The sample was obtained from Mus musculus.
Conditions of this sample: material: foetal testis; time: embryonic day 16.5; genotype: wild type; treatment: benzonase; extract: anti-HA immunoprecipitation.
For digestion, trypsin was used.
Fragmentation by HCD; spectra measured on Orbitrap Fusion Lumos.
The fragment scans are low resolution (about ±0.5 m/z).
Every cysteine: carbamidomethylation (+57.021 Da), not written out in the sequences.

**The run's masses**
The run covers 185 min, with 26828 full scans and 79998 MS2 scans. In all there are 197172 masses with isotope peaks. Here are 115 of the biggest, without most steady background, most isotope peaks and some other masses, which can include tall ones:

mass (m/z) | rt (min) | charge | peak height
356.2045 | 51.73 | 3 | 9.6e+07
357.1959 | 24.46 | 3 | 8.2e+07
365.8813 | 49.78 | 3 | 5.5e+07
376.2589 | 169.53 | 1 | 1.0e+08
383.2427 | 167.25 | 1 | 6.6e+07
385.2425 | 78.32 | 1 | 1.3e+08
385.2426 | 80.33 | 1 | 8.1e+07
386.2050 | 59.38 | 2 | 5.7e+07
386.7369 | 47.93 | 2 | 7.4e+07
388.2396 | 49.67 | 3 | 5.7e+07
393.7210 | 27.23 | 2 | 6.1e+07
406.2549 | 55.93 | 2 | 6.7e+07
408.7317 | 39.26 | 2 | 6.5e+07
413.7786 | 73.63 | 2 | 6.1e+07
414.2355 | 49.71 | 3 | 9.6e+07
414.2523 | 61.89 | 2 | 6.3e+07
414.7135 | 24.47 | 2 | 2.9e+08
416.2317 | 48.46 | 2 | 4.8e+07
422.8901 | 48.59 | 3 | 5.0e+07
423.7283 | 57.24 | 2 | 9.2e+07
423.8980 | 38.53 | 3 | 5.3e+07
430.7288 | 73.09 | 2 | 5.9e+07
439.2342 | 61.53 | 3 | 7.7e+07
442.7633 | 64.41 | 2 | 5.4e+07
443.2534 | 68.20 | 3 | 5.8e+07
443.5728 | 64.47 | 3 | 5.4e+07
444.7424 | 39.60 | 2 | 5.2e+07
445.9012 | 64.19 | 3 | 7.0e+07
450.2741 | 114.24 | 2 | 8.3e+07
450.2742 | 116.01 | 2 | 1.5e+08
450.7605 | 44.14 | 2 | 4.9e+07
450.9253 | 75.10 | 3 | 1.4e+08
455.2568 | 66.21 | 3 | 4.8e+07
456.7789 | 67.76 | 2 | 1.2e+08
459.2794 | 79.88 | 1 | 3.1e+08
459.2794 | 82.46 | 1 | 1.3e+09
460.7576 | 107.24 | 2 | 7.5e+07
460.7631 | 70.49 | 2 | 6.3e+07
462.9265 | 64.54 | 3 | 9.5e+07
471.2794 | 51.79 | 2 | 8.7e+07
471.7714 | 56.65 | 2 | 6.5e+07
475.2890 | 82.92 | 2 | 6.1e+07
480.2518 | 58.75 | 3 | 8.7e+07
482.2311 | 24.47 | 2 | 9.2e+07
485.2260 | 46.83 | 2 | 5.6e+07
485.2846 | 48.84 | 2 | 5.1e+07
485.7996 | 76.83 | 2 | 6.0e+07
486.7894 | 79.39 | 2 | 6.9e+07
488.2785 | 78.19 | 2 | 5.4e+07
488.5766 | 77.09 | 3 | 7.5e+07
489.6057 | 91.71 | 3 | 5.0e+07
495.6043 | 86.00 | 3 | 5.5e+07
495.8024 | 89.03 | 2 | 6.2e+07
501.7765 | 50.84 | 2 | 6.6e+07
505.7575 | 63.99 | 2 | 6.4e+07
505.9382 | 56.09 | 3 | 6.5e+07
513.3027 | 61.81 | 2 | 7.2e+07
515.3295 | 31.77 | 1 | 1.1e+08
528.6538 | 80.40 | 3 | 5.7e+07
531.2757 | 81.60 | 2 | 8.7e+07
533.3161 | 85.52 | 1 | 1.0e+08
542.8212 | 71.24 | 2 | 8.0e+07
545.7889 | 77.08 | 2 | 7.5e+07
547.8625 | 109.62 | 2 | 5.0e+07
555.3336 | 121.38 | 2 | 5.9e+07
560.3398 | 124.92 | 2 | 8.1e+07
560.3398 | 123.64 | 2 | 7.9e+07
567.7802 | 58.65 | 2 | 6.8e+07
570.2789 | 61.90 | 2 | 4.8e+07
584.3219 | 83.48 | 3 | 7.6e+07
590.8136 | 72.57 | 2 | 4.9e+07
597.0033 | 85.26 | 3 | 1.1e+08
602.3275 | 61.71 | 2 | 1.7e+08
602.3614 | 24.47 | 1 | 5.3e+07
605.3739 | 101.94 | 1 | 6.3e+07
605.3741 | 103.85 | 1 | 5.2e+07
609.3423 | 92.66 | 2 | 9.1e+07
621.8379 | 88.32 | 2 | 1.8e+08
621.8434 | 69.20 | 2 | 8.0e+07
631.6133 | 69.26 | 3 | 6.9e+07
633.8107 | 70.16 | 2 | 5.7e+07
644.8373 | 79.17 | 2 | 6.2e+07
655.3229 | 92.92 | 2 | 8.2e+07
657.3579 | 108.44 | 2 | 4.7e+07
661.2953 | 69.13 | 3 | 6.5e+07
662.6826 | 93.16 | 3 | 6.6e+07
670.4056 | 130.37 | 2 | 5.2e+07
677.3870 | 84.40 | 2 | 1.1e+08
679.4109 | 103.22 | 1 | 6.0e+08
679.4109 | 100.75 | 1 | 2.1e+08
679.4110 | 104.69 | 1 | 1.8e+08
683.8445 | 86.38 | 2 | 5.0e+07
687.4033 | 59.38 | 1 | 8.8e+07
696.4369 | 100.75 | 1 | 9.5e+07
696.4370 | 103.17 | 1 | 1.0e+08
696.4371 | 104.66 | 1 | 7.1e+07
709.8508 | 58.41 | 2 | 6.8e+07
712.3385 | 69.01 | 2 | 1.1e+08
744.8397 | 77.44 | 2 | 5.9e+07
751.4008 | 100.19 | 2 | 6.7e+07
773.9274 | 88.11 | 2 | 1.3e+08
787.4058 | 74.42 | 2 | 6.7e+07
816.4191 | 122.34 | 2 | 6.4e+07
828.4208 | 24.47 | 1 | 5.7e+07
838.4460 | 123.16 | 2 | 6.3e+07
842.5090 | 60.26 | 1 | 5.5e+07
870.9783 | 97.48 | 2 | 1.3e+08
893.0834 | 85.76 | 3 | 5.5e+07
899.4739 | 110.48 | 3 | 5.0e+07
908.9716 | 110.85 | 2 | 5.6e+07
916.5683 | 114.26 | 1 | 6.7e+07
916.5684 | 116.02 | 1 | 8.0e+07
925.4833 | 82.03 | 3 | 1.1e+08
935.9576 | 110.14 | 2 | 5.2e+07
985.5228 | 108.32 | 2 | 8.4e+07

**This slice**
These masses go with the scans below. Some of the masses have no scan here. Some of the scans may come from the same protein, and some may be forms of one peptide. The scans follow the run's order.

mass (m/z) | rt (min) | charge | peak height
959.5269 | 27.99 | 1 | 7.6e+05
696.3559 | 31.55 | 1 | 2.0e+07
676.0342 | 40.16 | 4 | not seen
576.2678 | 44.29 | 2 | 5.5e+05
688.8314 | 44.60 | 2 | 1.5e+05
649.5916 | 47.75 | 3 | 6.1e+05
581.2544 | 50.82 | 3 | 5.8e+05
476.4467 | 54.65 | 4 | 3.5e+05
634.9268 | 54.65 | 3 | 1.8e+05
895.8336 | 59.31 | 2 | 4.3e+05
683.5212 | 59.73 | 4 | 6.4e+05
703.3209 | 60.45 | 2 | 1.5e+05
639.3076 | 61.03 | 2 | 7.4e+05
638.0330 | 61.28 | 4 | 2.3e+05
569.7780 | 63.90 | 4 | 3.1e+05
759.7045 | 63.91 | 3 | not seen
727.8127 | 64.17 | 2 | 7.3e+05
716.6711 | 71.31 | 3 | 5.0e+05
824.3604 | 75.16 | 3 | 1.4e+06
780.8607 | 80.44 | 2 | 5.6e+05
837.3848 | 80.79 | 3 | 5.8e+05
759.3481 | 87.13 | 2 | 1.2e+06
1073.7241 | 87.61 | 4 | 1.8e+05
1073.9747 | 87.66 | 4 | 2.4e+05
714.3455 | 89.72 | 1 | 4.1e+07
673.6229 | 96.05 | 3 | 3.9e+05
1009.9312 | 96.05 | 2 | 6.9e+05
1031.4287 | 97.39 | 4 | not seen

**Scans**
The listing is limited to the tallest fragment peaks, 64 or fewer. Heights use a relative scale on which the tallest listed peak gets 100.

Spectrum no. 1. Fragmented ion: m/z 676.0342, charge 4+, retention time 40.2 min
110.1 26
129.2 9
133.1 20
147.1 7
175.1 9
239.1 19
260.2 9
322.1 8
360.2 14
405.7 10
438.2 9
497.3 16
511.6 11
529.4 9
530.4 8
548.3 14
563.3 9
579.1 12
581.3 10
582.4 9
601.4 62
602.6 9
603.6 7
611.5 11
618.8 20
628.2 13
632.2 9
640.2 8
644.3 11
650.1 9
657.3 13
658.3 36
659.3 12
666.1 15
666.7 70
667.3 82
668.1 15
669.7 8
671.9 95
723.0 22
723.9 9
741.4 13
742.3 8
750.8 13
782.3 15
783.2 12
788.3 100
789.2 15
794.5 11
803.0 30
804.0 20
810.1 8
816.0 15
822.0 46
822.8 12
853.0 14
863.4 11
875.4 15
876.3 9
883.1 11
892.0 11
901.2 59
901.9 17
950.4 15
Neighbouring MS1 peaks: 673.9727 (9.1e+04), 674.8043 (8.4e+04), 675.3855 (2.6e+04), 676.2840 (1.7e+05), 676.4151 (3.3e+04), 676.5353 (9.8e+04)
Fragment ions: 175.1 -> y1 | 360.2 -> y3 | 497.3 -> y4 | 628.2 -> y5 | 788.3 -> y6 | 875.4 -> y7 | 438.2 -> y7++ | 723.0 -> y12++ | 803.0 -> y13++ | 901.2 -> y15++ | 822.0 -> y21+++ | 239.1 -> b2 | 581.3 -> b6 | 741.4 -> b7 | 750.8 -> b13++ | 322.1 -> b3-H2O | 601.4 -> y10++ or y15+++ | 671.9 -> precursor-H2O++++ | 110.1 -> H immonium | 742.3 -> b7 M+1 | 789.2 -> y6 M+1 | 876.3 -> y7 M+1
Best match: HTTPGSCCPVCKDPTQSCMHQGR
Confidence: high, 99%
From: Kielin/chordin-like protein (Kcp, Q3U492)

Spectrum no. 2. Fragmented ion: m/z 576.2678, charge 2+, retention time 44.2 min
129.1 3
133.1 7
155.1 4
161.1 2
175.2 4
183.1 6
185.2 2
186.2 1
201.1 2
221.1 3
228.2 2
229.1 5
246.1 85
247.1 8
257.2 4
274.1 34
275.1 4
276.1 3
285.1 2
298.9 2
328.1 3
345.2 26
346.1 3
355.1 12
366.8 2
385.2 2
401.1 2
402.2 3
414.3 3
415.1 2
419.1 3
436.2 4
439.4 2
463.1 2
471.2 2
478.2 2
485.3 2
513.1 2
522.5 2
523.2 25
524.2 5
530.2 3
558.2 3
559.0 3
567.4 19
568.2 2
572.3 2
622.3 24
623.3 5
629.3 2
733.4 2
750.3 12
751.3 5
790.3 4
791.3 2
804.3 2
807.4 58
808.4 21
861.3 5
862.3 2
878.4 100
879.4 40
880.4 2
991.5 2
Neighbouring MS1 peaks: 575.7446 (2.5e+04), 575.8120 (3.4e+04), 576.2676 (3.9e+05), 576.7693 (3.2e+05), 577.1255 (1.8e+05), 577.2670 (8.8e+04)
Fragment ions: 175.2 -> y1 | 276.1 -> y2 | 436.2 -> y3 | 523.2 -> y4 | 622.3 -> y5 | 750.3 -> y6 | 807.4 -> y7 | 878.4 -> y8 | 274.1 -> b2 | 345.2 -> b3 | 402.2 -> b4 | 530.2 -> b5 | 629.3 -> b6 | 419.1 -> y3-NH3 | 790.3 -> y7-NH3 | 861.3 -> y8-NH3 | 328.1 -> b3-NH3 | 133.1 -> a1 | 246.1 -> a2 | 567.4 -> precursor-H2O++ | 524.2 -> y4 M+1 | 623.3 -> y5 M+1 | 751.3 -> y6 M+1 | 791.3 -> y7-NH3 M+1 | 808.4 -> y7 M+1 | 862.3 -> y8-NH3 M+1 | 879.4 -> y8 M+1
Best match: CLAGQVSCTR
Confidence: high, 99%
From: Kielin/chordin-like protein (Kcp, Q3U492)

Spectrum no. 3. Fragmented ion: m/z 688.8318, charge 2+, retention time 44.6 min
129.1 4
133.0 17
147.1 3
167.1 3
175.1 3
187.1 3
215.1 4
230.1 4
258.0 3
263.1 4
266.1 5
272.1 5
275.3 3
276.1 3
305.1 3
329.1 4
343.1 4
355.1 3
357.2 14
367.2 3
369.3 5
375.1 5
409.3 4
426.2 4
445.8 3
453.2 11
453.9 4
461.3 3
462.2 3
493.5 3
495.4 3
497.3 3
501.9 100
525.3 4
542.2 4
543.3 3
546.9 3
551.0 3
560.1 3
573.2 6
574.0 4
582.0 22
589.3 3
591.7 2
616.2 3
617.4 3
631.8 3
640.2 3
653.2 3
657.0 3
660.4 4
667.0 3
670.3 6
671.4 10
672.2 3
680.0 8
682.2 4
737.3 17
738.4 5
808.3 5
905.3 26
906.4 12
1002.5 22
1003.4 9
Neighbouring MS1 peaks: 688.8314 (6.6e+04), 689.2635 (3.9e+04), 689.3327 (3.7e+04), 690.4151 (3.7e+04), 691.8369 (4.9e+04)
Fragment ions: 175.1 -> y1 | 272.1 -> y2 | 409.3 -> y3 | 808.3 -> y7 | 905.3 -> y8 | 453.2 -> y8++ | 1002.5 -> y9 | 501.9 -> y9++ | 582.0 -> y10++ | 215.1 -> b2 | 375.1 -> b3 | 357.2 -> b3-H2O | 187.1 -> a2 | 737.3 -> y6 or b7 | 906.4 -> y8 M+1 | 1003.4 -> y9 M+1
Best match: LTCPPAPCAHPR
Confidence: high, 99%
From: Kielin/chordin-like protein (Kcp, Q3U492)

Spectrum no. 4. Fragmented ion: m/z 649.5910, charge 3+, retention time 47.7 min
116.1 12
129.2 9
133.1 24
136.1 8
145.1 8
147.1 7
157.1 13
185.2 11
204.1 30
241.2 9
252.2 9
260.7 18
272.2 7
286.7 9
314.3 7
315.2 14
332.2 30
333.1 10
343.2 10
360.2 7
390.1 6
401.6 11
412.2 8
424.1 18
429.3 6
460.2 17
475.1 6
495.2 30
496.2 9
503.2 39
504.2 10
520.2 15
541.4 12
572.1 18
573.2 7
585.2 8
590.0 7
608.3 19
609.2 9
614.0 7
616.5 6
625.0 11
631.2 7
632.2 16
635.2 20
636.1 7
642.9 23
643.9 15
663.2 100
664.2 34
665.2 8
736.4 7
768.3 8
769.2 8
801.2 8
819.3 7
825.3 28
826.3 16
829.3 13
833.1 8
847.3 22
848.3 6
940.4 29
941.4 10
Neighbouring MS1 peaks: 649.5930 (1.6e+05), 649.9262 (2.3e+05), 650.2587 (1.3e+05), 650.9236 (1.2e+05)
Fragment ions: 147.1 -> y1 | 204.1 -> y2 | 332.2 -> y3 | 495.2 -> y4 | 608.3 -> y5 | 768.3 -> y6 | 825.3 -> y7 | 940.4 -> y8 | 642.9 -> y11++ | 272.2 -> b2 | 343.2 -> b3 | 503.2 -> b4 | 252.2 -> b4++ | 663.2 -> b5 | 847.3 -> b7 | 424.1 -> b7++ | 585.2 -> y10-H2O++ | 635.2 -> a5 | 819.3 -> a7 | 129.2 -> a1 or y1-H2O | 315.2 -> a3 or y3-NH3 | 829.3 -> b7-H2O or y14-H2O++ | 136.1 -> Y immonium | 496.2 -> y4 M+1 | 609.2 -> y5 M+1 | 664.2 -> b5 M+1 | 826.3 -> y7 M+1 | 848.3 -> b7 M+1 | 941.4 -> y8 M+1
Best match: RDACCPSCDGCLYQGK
Confidence: high, 99%
From: Kielin/chordin-like protein (Kcp, Q3U492)

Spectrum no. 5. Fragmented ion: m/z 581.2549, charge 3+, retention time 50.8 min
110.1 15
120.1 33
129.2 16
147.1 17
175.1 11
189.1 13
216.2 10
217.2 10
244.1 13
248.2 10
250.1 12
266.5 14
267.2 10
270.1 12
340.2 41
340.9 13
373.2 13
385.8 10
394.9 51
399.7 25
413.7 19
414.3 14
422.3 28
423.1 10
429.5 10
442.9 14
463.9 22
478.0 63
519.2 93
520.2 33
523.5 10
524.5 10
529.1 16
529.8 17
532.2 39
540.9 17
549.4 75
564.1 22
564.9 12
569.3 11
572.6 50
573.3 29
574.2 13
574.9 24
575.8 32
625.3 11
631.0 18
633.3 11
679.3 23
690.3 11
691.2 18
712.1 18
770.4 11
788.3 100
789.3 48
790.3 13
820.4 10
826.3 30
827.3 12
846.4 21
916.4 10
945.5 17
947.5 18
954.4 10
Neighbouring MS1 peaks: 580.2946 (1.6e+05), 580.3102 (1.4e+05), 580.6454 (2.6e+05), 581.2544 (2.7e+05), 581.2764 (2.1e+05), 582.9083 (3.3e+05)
Fragment ions: 175.1 -> y1 | 519.2 -> y4 | 691.2 -> y6 | 788.3 -> y7 | 394.9 -> y7++ | 916.4 -> y8 | 679.3 -> b5 | 340.2 -> b5++ | 826.3 -> b6 | 413.7 -> b6++ | 954.4 -> b7 | 478.0 -> b7++ | 244.1 -> y2-H2O | 532.2 -> b4 or y9++ | 110.1 -> H immonium | 120.1 -> F immonium | 520.2 -> y4 M+1 | 789.3 -> y7 M+1 | 827.3 -> b6 M+1
Best match: HQEHFFQPGDPCSR
Confidence: high, 99%
From: Kielin/chordin-like protein (Kcp, Q3U492)

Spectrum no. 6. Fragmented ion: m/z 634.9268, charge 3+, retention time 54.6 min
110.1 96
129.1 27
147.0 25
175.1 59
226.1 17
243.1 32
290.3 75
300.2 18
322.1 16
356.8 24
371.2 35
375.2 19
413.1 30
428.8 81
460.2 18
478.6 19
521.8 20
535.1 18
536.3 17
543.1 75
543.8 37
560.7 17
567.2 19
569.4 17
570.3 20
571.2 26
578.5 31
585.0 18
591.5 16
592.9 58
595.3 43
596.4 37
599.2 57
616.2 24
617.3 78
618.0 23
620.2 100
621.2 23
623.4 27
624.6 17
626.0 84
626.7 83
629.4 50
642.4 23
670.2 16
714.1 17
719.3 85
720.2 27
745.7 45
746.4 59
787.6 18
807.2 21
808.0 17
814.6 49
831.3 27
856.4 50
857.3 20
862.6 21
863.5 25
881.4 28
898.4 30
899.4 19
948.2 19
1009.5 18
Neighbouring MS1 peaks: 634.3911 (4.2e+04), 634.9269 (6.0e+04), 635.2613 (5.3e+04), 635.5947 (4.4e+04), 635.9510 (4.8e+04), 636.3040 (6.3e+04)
Fragment ions: 175.1 -> y1 | 290.3 -> y2 | 620.2 -> y5 | 719.3 -> y6 | 856.4 -> y7 | 521.8 -> y9++ | 595.3 -> y10++ | 745.7 -> y13++ | 814.6 -> y14++ | 413.1 -> b3 | 599.2 -> b5 | 300.2 -> b5++ | 714.1 -> b6 | 948.2 -> b8 | 592.9 -> b10++ | 642.4 -> b11++ | 428.8 -> b11+++ or y7++ | 478.6 -> y8++ or y12+++ | 110.1 -> H immonium | 621.2 -> y5 M+1 | 720.2 -> y6 M+1 | 857.3 -> y7 M+1
Best match: DCHGEDFSVHVTNDDR
Confidence: high, 99%
From: Kielin/chordin-like protein (Kcp, Q3U492)

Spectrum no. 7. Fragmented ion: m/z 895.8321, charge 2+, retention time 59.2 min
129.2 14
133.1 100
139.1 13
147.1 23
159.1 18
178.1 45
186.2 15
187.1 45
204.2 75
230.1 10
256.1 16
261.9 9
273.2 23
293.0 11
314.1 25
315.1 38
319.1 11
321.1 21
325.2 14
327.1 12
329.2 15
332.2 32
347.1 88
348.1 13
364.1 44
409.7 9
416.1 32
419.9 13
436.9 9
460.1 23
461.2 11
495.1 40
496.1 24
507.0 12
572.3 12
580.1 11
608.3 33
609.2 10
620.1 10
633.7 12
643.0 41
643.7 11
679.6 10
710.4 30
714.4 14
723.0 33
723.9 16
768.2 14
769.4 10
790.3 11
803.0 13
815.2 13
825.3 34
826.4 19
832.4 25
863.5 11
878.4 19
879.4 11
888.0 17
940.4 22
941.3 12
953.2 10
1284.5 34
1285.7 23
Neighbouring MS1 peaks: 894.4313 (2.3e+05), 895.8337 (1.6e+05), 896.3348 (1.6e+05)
Compared with scan 4, the neutral mass is about 156.10 Da lighter. Shared peaks include scan 4's y1, y2, y3, y4, y5, y7, y8 and y11++. Moved by the same mass: scan 4's b3 to 187.1 (b2 here), b4 to 347.1 (b3 here), b5 to 507.0 (b4 here).
Fragment ions: 147.1 -> y1 | 204.2 -> y2 | 332.2 -> y3 | 495.1 -> y4 | 608.3 -> y5 | 825.3 -> y7 | 940.4 -> y8 | 1284.5 -> y11 | 643.0 -> y11++ | 723.0 -> y12++ | 803.0 -> y13++ | 187.1 -> b2 | 347.1 -> b3 | 507.0 -> b4 | 129.2 -> y1-H2O | 314.1 -> y3-H2O | 315.1 -> y3-NH3 | 329.2 -> b3-H2O | 159.1 -> a2 | 319.1 -> a3 | 609.2 -> y5 M+1 | 826.4 -> y7 M+1 | 941.3 -> y8 M+1 | 1285.7 -> y11 M+1
Best match: DACCPSCDGCLYQGK
Confidence: high, 99%
From: Kielin/chordin-like protein (Kcp, Q3U492)

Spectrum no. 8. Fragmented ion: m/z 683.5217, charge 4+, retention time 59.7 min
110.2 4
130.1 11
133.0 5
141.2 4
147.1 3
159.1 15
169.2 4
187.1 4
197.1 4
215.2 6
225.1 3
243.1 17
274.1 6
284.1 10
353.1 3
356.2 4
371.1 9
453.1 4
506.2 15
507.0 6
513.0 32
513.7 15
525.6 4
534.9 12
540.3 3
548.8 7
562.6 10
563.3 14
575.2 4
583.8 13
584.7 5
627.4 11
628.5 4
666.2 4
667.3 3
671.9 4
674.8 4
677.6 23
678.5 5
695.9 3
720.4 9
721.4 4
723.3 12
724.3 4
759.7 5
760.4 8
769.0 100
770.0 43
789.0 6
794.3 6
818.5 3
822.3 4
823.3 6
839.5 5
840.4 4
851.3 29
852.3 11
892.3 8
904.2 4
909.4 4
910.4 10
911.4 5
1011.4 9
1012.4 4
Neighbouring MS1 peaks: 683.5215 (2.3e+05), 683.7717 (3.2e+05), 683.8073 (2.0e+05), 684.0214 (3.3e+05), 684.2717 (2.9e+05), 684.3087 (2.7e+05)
Fragment ions: 147.1 -> y1 | 284.1 -> y2 | 575.2 -> y4 | 822.3 -> y6 | 909.4 -> y7 | 583.8 -> y9++ | 627.4 -> y10++ | 720.4 -> y12++ | 769.0 -> y13++ | 513.0 -> y13+++ | 818.5 -> y14++ | 187.1 -> b2 | 453.1 -> b4 | 823.3 -> b8 | 910.4 -> b9 | 130.1 -> y1-NH3 | 169.2 -> b2-H2O | 110.2 -> H immonium | 159.1 -> W immonium
Best match: GEEHPEGSSWVPADSPCSSCMCHK
Confidence: high, 99%
From: Kielin/chordin-like protein (Kcp, Q3U492)

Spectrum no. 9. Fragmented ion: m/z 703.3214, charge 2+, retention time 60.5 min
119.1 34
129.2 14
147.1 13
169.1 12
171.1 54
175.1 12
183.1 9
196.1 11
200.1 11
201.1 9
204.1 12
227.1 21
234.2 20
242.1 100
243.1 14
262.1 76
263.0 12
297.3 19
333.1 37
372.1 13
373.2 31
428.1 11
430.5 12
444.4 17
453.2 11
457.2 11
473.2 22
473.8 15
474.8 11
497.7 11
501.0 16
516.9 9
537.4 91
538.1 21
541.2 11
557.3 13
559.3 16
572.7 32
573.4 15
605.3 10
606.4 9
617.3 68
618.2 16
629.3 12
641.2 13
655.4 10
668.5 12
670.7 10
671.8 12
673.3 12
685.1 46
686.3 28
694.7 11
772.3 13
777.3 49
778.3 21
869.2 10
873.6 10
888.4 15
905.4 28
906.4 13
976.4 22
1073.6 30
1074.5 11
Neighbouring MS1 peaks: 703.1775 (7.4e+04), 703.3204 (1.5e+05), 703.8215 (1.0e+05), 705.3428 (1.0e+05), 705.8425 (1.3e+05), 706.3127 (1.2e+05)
Fragment ions: 175.1 -> y1 | 373.2 -> y3 | 617.3 -> y5 | 777.3 -> y6 | 905.4 -> y7 | 453.2 -> y7++ | 976.4 -> y8 | 1073.6 -> y9 | 537.4 -> y9++ | 572.7 -> y10++ | 262.1 -> b2 | 333.1 -> b3 | 629.3 -> b6 | 888.4 -> y7-NH3 | 772.3 -> b7-NH3 | 473.2 -> a5 | 618.2 -> y5 M+1 | 778.3 -> y6 M+1 | 906.4 -> y7 M+1 | 1074.5 -> y9 M+1
Best match: TCAPAQCPFPTR
Confidence: high, 99%
From: Kielin/chordin-like protein (Kcp, Q3U492)

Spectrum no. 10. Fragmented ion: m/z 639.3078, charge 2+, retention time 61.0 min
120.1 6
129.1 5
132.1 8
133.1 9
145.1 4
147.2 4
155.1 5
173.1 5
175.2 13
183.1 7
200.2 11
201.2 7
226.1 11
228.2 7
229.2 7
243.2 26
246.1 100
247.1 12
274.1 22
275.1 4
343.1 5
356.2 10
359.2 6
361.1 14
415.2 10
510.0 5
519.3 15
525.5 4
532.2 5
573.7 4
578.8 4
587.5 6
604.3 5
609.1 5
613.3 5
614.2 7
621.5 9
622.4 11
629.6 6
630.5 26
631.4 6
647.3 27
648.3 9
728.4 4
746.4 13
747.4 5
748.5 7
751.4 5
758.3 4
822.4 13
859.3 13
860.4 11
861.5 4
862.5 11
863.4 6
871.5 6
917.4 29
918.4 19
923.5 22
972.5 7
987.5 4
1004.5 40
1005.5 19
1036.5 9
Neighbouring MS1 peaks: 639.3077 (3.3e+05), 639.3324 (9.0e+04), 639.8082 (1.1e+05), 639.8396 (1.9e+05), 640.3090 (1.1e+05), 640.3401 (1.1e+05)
Fragment ions: 175.2 -> y1 | 359.2 -> y3 | 519.3 -> y4 | 647.3 -> y5 | 746.4 -> y6 | 860.4 -> y7 | 917.4 -> y8 | 1004.5 -> y9 | 274.1 -> b2 | 361.1 -> b3 | 532.2 -> b5 | 228.2 -> y2-H2O | 229.2 -> y2-NH3 | 987.5 -> y9-NH3 | 343.1 -> b3-H2O | 613.3 -> b6-H2O | 614.2 -> b6-NH3 | 133.1 -> a1 | 246.1 -> y2 or a2 | 630.5 -> precursor-H2O++ | 648.3 -> y5 M+1 | 747.4 -> y6 M+1 | 861.5 -> y7 M+1 | 918.4 -> y8 M+1 | 1005.5 -> y9 M+1
Best match: CLSGNVQCLAR
Confidence: high, 99%
From: Kielin/chordin-like protein (Kcp, Q3U492)

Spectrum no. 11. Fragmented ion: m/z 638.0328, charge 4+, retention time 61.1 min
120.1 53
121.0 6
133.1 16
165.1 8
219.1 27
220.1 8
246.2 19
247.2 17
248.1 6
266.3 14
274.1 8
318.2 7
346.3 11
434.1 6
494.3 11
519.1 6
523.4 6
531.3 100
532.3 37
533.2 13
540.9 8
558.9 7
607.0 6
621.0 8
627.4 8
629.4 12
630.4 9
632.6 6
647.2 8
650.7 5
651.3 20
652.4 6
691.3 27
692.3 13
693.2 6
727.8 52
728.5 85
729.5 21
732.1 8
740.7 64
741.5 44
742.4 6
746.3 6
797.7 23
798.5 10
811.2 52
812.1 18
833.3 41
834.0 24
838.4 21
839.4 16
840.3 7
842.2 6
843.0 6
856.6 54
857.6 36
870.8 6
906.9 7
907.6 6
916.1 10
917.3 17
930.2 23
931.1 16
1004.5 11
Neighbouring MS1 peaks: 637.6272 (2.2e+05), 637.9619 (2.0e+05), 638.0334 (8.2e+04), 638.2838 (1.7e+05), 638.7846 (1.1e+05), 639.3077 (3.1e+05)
Fragment ions: 434.1 -> y3 | 531.3 -> y4 | 266.3 -> y4++ | 691.3 -> y5 | 346.3 -> y5++ | 838.4 -> y6 | 651.3 -> b6 | 558.9 -> b10++ | 727.8 -> b14++ | 856.6 -> b16++ | 930.2 -> b17++ | 318.2 -> y2-NH3 | 120.1 -> F immonium | 532.3 -> y4 M+1 | 652.4 -> b6 M+1 | 692.3 -> y5 M+1
Best match: KPCPPAPCAHPSPGPCFCPVCR
Confidence: fairly high, 90%
From: Kielin/chordin-like protein (Kcp, Q3U492)

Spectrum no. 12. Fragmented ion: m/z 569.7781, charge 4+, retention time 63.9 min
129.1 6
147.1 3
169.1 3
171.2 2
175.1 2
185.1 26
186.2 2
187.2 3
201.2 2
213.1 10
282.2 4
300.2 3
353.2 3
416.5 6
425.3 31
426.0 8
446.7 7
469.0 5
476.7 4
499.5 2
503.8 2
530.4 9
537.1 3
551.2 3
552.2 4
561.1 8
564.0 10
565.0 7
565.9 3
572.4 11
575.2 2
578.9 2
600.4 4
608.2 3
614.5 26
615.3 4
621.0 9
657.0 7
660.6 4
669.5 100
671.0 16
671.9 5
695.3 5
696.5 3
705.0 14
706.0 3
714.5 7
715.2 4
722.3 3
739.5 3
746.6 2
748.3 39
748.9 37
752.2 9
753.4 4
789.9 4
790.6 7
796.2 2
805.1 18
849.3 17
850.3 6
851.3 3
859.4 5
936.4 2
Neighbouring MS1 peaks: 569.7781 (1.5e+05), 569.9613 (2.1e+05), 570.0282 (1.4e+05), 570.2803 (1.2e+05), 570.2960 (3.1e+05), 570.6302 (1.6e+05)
Fragment ions: 175.1 -> y1 | 608.2 -> y4 | 695.3 -> y5 | 752.2 -> y6 | 849.3 -> y7 | 425.3 -> y7++ | 936.4 -> y8 | 561.1 -> y10++ | 530.4 -> b9++ | 578.9 -> b10++ | 614.5 -> b11++ | 671.0 -> b12++ | 696.5 -> y5 M+1 | 753.4 -> y6 M+1 | 850.3 -> y7 M+1
Best match: KLACSRDEVPALSPGSCCLR
Confidence: high, 99%
From: Kielin/chordin-like protein (Kcp, Q3U492)

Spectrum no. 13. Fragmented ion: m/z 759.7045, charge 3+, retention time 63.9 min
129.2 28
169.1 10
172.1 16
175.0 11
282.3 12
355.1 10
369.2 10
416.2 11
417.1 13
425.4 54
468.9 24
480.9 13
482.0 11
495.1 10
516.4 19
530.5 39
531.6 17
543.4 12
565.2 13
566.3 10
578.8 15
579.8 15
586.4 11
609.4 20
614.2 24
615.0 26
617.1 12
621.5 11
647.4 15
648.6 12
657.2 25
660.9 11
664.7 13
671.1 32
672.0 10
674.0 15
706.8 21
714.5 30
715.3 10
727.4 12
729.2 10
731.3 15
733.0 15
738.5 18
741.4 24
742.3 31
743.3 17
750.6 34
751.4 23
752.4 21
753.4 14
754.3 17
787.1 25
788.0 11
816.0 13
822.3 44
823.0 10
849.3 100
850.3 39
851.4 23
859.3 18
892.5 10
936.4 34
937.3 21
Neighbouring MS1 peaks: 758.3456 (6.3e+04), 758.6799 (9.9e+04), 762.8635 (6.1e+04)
Fragment ions: 175.0 -> y1 | 849.3 -> y7 | 425.4 -> y7++ | 936.4 -> y8 | 468.9 -> y8++ | 609.4 -> y11++ | 480.9 -> b8++ | 530.5 -> b9++ | 578.8 -> b10++ | 614.2 -> b11++ | 671.1 -> b12++ | 714.5 -> b13++ or y13-H2O++ | 850.3 -> y7 M+1 | 937.3 -> y8 M+1
Best match: KLACSRDEVPALSPGSCCLR via the M+1 peak
Confidence: high, 99%
From: Kielin/chordin-like protein (Kcp, Q3U492)

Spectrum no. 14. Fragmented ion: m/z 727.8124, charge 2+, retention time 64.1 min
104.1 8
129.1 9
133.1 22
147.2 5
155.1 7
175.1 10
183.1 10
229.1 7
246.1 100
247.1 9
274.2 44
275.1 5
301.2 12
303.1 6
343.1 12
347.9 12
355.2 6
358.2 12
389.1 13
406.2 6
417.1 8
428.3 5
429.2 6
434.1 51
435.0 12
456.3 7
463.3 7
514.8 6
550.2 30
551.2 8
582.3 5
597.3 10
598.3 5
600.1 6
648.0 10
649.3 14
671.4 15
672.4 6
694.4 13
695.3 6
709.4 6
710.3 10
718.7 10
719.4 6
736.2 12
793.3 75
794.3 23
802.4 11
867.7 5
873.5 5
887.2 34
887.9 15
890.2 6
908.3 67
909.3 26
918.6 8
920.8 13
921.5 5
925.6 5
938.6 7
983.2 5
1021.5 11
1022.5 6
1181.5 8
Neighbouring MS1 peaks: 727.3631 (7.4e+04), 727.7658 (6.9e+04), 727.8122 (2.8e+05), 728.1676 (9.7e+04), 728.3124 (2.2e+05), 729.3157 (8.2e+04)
Fragment ions: 175.1 -> y1 | 303.1 -> y2 | 463.3 -> y3 | 550.2 -> y4 | 649.3 -> y5 | 736.2 -> y6 | 793.3 -> y7 | 908.3 -> y8 | 1021.5 -> y9 | 1181.5 -> y10 | 648.0 -> y11++ | 274.2 -> b2 | 434.1 -> b3 | 417.1 -> b3-NH3 | 133.1 -> a1 | 246.1 -> a2 | 406.2 -> a3 | 718.7 -> precursor-H2O++ | 435.0 -> b3 M+1 | 551.2 -> y4 M+1 | 794.3 -> y7 M+1 | 909.3 -> y8 M+1 | 1022.5 -> y9 M+1
Best match: CLCLDGSVSCQR
Confidence: high, 99%
From: Kielin/chordin-like protein (Kcp, Q3U492)

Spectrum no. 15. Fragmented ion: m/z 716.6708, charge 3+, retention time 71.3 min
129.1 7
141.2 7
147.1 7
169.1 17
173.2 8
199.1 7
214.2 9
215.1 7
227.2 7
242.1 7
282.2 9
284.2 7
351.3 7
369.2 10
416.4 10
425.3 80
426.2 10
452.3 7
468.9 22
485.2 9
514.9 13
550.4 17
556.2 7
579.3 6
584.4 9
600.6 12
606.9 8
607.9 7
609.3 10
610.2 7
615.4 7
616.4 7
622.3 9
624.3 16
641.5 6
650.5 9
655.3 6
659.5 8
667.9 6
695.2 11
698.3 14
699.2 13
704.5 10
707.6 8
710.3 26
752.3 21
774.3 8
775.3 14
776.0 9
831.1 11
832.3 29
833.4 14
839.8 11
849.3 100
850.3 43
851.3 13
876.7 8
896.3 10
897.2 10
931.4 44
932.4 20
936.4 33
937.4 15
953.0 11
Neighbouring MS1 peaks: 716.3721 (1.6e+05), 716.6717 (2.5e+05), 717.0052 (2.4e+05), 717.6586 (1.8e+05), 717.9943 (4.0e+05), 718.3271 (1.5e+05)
Compared with scan 12, this peptide measures about 128.09 Da lighter. The peaks in common include scan 12's y5, y6, y7, y7++ and y8. Moved by the same mass, divided by the ion's charge: scan 12's b10++ to 514.9 (b9++ here), b11++ to 550.4 (b10++ here), b12++ to 606.9 (b11++ here).
Fragment ions: 695.2 -> y5 | 752.3 -> y6 | 849.3 -> y7 | 425.3 -> y7++ | 936.4 -> y8 | 468.9 -> y8++ | 609.3 -> y11++ | 832.3 -> b7 | 931.4 -> b8 | 514.9 -> b9++ | 550.4 -> b10++ | 606.9 -> b11++ | 650.5 -> b12++ | 833.4 -> b7 M+1 | 850.3 -> y7 M+1 | 932.4 -> b8 M+1 | 937.4 -> y8 M+1
Best match: LACSRDEVPALSPGSCCLR
Confidence: high, 99%
From: Kielin/chordin-like protein (Kcp, Q3U492)

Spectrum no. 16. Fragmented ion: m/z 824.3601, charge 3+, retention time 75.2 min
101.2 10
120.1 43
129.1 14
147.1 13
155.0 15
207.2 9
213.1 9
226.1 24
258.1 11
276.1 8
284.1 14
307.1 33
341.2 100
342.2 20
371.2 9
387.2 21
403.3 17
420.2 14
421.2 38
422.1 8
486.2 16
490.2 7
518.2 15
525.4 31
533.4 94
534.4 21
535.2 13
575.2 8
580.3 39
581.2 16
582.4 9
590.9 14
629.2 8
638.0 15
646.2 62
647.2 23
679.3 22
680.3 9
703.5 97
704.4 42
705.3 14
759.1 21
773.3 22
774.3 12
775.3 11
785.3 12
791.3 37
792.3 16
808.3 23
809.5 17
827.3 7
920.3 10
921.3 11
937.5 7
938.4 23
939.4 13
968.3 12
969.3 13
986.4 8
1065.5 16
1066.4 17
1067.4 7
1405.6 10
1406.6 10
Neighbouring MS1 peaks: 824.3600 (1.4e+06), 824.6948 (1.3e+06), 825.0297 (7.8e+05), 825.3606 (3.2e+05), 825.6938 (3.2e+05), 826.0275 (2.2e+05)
Fragment ions: 147.1 -> y1 | 307.1 -> y2 | 420.2 -> y3 | 580.3 -> y4 | 679.3 -> y5 | 808.3 -> y6 | 968.3 -> y7 | 1065.5 -> y8 | 533.4 -> y8++ | 590.9 -> y9++ | 1405.6 -> y12 | 703.5 -> y12++ | 421.2 -> b3 | 518.2 -> b4 | 575.2 -> b5 | 791.3 -> b7 | 938.4 -> b8 | 1066.4 -> b9 | 646.2 -> b12++ | 1406.6 -> b13 | 129.1 -> y1-H2O | 773.3 -> b7-H2O | 920.3 -> b8-H2O | 921.3 -> b8-NH3 | 937.5 -> b17-H2O++ | 101.2 -> a1 | 490.2 -> a4 | 120.1 -> F immonium | 422.1 -> b3 M+1 | 581.2 -> y4 M+1 | 680.3 -> y5 M+1 | 792.3 -> b7 M+1 | 939.4 -> b8 M+1 | 1067.4 -> b9 M+1
Best match: KYEPGESFQPGADPCEVCICK
Confidence: high, 99%
From: Kielin/chordin-like protein (Kcp, Q3U492)

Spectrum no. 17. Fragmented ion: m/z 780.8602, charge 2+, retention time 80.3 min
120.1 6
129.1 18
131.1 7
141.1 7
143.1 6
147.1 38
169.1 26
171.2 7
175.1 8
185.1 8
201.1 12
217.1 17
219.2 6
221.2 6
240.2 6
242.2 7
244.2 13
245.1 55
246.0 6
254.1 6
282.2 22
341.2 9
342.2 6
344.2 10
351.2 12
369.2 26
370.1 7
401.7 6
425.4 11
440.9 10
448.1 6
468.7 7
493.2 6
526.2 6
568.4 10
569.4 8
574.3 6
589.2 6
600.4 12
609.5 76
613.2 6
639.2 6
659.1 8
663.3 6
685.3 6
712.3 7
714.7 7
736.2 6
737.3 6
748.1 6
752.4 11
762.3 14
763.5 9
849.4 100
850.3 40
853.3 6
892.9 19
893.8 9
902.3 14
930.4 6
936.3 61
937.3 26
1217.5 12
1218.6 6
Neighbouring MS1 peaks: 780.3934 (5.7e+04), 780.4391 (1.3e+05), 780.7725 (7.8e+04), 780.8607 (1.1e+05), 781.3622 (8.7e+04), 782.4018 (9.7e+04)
Against scan 15, the neutral mass is about 587.28 Da lighter. Recurring here: that scan's y6, y7, y7++, y8, y8++ and y11++. Shifted by that mass: that scan's b7 to 245.1 (b2 here), b8 to 344.2 (b3 here).
Fragment ions: 175.1 -> y1 | 448.1 -> y3 | 752.4 -> y6 | 849.4 -> y7 | 425.4 -> y7++ | 936.3 -> y8 | 468.7 -> y8++ | 1217.5 -> y11 | 609.5 -> y11++ | 245.1 -> b2 | 344.2 -> b3 | 712.3 -> b7 | 600.4 -> y11-H2O++ | 217.1 -> a2 | 850.3 -> y7 M+1 | 937.3 -> y8 M+1 | 1218.6 -> y11 M+1
Best match: DEVPALSPGSCCLR
Confidence: high, 99%
From: Kielin/chordin-like protein (Kcp, Q3U492)

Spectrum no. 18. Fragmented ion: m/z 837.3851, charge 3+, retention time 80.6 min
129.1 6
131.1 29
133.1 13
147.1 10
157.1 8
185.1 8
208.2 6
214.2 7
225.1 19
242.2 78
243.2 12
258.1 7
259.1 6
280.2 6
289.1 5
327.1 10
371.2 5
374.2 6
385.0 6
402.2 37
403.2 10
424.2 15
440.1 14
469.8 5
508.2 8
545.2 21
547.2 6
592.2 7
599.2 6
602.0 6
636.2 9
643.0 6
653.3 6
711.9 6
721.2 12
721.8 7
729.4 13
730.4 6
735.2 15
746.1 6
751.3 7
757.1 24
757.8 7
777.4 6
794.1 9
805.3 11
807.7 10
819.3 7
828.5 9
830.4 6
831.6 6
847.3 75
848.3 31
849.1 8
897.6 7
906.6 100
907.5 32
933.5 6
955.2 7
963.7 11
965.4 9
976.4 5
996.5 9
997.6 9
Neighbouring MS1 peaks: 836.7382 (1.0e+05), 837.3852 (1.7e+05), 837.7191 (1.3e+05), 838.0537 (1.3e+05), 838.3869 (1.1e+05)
Fragment ions: 592.2 -> y4 | 847.3 -> y7 | 424.2 -> y7++ | 976.4 -> y8 | 721.2 -> y12++ | 906.6 -> y15++ | 757.1 -> y19+++ | 242.2 -> b2 | 402.2 -> b3 | 157.1 -> y1-H2O | 830.4 -> y7-NH3 | 225.1 -> b2-NH3 | 385.0 -> b3-NH3 | 214.2 -> a2 | 374.2 -> a3 | 403.2 -> b3 M+1 | 848.3 -> y7 M+1
Best match: LQCPSLPCLHQVTEPGTCCPR
Confidence: fairly high, 90%
From: Kielin/chordin-like protein (Kcp, Q3U492)

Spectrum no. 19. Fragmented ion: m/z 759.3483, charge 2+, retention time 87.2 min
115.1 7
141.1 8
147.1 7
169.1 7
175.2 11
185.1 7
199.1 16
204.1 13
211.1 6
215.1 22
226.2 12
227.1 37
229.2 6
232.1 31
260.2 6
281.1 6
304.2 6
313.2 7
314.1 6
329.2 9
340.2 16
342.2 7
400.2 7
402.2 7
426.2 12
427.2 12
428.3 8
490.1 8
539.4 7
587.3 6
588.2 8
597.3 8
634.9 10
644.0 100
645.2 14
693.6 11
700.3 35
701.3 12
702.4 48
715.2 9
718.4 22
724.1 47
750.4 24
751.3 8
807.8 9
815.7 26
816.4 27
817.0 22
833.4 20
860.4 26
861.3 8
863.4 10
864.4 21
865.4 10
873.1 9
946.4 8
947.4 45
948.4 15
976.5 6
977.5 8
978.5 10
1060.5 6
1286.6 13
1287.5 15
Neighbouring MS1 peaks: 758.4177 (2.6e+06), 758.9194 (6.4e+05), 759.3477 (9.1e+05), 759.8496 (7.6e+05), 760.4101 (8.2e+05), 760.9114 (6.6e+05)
Fragment ions: 175.2 -> y1 | 304.2 -> y2 | 490.1 -> y3 | 700.3 -> y5 | 860.4 -> y6 | 947.4 -> y7 | 1060.5 -> y8 | 1286.6 -> y10 | 644.0 -> y10++ | 724.1 -> y11++ | 232.1 -> b2 | 329.2 -> b3 | 634.9 -> y10-H2O++ | 204.1 -> a2 | 750.4 -> precursor-H2O++ | 701.3 -> y5 M+1 | 861.3 -> y6 M+1 | 948.4 -> y7 M+1
Best match: ACPELSCPLWER
Confidence: high, 99%
From: Kielin/chordin-like protein (Kcp, Q3U492)

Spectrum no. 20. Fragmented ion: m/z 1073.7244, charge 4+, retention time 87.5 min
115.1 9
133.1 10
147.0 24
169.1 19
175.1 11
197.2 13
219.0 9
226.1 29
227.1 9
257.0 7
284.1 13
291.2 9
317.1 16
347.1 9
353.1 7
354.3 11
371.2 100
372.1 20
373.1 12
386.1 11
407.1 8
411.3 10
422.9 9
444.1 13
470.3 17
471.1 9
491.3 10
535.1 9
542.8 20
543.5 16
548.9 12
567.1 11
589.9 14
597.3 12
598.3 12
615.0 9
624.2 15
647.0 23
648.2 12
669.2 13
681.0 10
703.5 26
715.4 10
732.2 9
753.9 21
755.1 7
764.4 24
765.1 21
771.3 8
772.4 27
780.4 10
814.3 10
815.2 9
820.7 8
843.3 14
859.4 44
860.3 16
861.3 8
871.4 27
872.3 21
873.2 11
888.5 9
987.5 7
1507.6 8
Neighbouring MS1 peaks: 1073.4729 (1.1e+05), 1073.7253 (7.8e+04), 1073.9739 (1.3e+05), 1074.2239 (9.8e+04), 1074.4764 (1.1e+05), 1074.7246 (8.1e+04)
Fragment ions: 175.1 -> y1 | 371.2 -> y3 | 470.3 -> y4 | 715.4 -> y6 | 772.4 -> y7 | 859.4 -> y8 | 987.5 -> y9 | 542.8 -> y10++ | 764.4 -> y14++ | 317.1 -> b2 | 624.2 -> b5 | 871.4 -> b7 | 548.9 -> b9++ | 597.3 -> b10++ | 647.0 -> b11++ | 703.5 -> b12++ | 753.9 -> b13++ | 888.5 -> b16++ | 353.1 -> y3-H2O | 386.1 -> a3 | 372.1 -> y3 M+1 | 860.3 -> y8 M+1
Best match: RCPPLSCPQPVLTPGDCCPQCPDAPADCPQSGNMVPVR via the M+1 peak
Confidence: fairly high, 90%
From: Kielin/chordin-like protein (Kcp, Q3U492)

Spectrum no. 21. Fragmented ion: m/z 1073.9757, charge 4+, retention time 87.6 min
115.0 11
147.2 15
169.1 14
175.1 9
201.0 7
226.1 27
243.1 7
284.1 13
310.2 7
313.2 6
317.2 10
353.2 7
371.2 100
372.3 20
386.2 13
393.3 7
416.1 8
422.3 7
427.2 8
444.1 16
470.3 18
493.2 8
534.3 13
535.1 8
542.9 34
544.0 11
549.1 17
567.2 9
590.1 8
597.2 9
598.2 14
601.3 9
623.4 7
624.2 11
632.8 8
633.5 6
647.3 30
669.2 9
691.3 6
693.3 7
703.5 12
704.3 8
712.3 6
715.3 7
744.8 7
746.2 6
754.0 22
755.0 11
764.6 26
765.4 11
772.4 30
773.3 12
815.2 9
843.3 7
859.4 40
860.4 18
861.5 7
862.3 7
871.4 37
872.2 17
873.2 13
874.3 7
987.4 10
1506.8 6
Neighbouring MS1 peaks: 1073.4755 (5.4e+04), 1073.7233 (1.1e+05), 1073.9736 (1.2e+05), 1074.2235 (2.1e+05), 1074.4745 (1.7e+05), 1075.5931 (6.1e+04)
Fragment ions: 175.1 -> y1 | 371.2 -> y3 | 470.3 -> y4 | 601.3 -> y5 | 715.3 -> y6 | 772.4 -> y7 | 859.4 -> y8 | 987.4 -> y9 | 542.9 -> y10++ | 764.6 -> y14++ | 624.2 -> b5 | 871.4 -> b7 | 597.2 -> b10++ | 647.3 -> b11++ | 703.5 -> b12++ | 1506.8 -> b13 | 754.0 -> b13++ | 353.2 -> y3-H2O | 493.2 -> b4-H2O | 693.3 -> b6-H2O | 386.2 -> a3 | 843.3 -> a7 | 372.3 -> y3 M+1 | 773.3 -> y7 M+1 | 860.4 -> y8 M+1 | 872.2 -> b7 M+1
Best match: RCPPLSCPQPVLTPGDCCPQCPDAPADCPQSGNMVPVR via the M+2 peak
Confidence: fairly high, 90%
From: Kielin/chordin-like protein (Kcp, Q3U492)

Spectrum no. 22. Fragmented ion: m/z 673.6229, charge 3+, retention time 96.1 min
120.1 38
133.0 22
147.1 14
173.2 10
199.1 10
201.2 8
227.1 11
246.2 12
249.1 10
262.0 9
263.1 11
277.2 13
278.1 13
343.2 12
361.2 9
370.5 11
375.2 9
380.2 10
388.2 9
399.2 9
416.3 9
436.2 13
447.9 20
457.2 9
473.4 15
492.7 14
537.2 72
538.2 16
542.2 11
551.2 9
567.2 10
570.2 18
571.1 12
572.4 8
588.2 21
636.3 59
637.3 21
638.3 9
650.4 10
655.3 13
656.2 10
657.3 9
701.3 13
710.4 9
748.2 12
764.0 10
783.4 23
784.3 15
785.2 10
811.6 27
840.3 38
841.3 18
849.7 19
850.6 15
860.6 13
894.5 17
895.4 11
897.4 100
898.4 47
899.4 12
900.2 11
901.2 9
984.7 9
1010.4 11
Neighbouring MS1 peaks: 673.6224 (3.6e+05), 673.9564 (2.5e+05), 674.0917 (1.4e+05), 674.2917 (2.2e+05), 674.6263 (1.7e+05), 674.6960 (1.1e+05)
Fragment ions: 436.2 -> y3 | 537.2 -> y4 | 636.3 -> y5 | 783.4 -> y6 | 840.3 -> y7 | 897.4 -> y8 | 1010.4 -> y9 | 201.2 -> b2 | 588.2 -> b5 | 748.2 -> b6 | 570.2 -> b5-H2O | 120.1 -> F immonium | 538.2 -> y4 M+1 | 637.3 -> y5 M+1 | 841.3 -> y7 M+1 | 898.4 -> y8 M+1
Best match: EACNLCTCLGGFVTCTR
Confidence: high, 99%
From: Kielin/chordin-like protein (Kcp, Q3U492)

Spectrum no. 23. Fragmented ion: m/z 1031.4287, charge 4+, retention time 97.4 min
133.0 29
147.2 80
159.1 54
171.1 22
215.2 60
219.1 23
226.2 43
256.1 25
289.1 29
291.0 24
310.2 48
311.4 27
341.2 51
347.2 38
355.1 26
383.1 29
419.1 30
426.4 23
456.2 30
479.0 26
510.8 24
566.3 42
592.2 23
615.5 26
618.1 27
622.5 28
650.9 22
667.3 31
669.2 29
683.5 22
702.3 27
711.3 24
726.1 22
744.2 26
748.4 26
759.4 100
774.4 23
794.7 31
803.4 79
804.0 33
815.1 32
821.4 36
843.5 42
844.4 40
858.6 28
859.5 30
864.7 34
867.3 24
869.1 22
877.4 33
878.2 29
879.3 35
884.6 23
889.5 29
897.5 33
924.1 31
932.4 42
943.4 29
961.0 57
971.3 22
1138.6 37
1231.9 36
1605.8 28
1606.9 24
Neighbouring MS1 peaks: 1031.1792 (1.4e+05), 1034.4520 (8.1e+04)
Fragment ions: 289.1 -> y3 | 426.4 -> y4 | 859.5 -> y8 | 932.4 -> y16++ | 961.0 -> y17++ | 759.4 -> y20+++ | 821.4 -> y21+++ | 171.1 -> b2 | 744.2 -> b7 | 843.5 -> b8 | 971.3 -> b9 | 256.1 -> a3 | 943.4 -> a9 | 159.1 -> W immonium
Best match: GIITCAQVQCVSACIWPQEGPSDCCPQCSGCEHGGR via the M+1 peak
Confidence: fairly high, 85%
From: Kielin/chordin-like protein (Kcp, Q3U492)

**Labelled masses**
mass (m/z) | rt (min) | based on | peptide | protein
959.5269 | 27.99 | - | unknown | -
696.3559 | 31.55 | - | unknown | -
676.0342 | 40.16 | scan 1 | HTTPGSCCPVCKDPTQSCMHQGR | Kcp
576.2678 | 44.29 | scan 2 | CLAGQVSCTR | Kcp
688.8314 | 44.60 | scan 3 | LTCPPAPCAHPR | Kcp
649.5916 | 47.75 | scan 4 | RDACCPSCDGCLYQGK | Kcp
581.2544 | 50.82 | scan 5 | HQEHFFQPGDPCSR | Kcp
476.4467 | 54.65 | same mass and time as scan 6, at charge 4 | DCHGEDFSVHVTNDDR | Kcp
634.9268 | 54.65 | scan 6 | DCHGEDFSVHVTNDDR | Kcp
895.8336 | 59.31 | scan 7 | DACCPSCDGCLYQGK | Kcp
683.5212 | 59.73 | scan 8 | GEEHPEGSSWVPADSPCSSCMCHK | Kcp
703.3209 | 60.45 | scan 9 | TCAPAQCPFPTR | Kcp
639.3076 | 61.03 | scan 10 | CLSGNVQCLAR | Kcp
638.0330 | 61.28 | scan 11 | KPCPPAPCAHPSPGPCFCPVCR | Kcp
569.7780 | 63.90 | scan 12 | KLACSRDEVPALSPGSCCLR | Kcp
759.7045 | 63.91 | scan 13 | KLACSRDEVPALSPGSCCLR via the M+1 peak | Kcp
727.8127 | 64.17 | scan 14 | CLCLDGSVSCQR | Kcp
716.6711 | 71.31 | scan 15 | LACSRDEVPALSPGSCCLR | Kcp
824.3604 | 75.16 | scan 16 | KYEPGESFQPGADPCEVCICK | Kcp
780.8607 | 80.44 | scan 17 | DEVPALSPGSCCLR | Kcp
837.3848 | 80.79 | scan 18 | LQCPSLPCLHQVTEPGTCCPR | Kcp
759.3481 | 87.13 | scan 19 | ACPELSCPLWER | Kcp
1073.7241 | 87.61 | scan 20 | RCPPLSCPQPVLTPGDCCPQCPDAPADCPQSGNMVPVR via the M+1 peak | Kcp
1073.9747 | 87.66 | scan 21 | RCPPLSCPQPVLTPGDCCPQCPDAPADCPQSGNMVPVR via the M+2 peak | Kcp
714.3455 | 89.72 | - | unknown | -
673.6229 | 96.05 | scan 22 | EACNLCTCLGGFVTCTR | Kcp
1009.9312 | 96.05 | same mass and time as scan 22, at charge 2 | EACNLCTCLGGFVTCTR | Kcp
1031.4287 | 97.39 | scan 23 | GIITCAQVQCVSACIWPQEGPSDCCPQCSGCEHGGR via the M+1 peak | Kcp

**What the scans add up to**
- Scans 1, 2, 3, 4, 5, 6, 7, 8, 9, 10, 11, 12, 13, 14, 15, 16, 17, 18, 19, 20, 21, 22 and 23: 21 peptides of Kielin/chordin-like protein (Kcp, Q3U492). These scans cover residues 629-731, 762-773, 801-817, 878-899, 926-956, 964-1044, 1121-1155, 1187-1206 and 1243-1258 of its 1550 residues.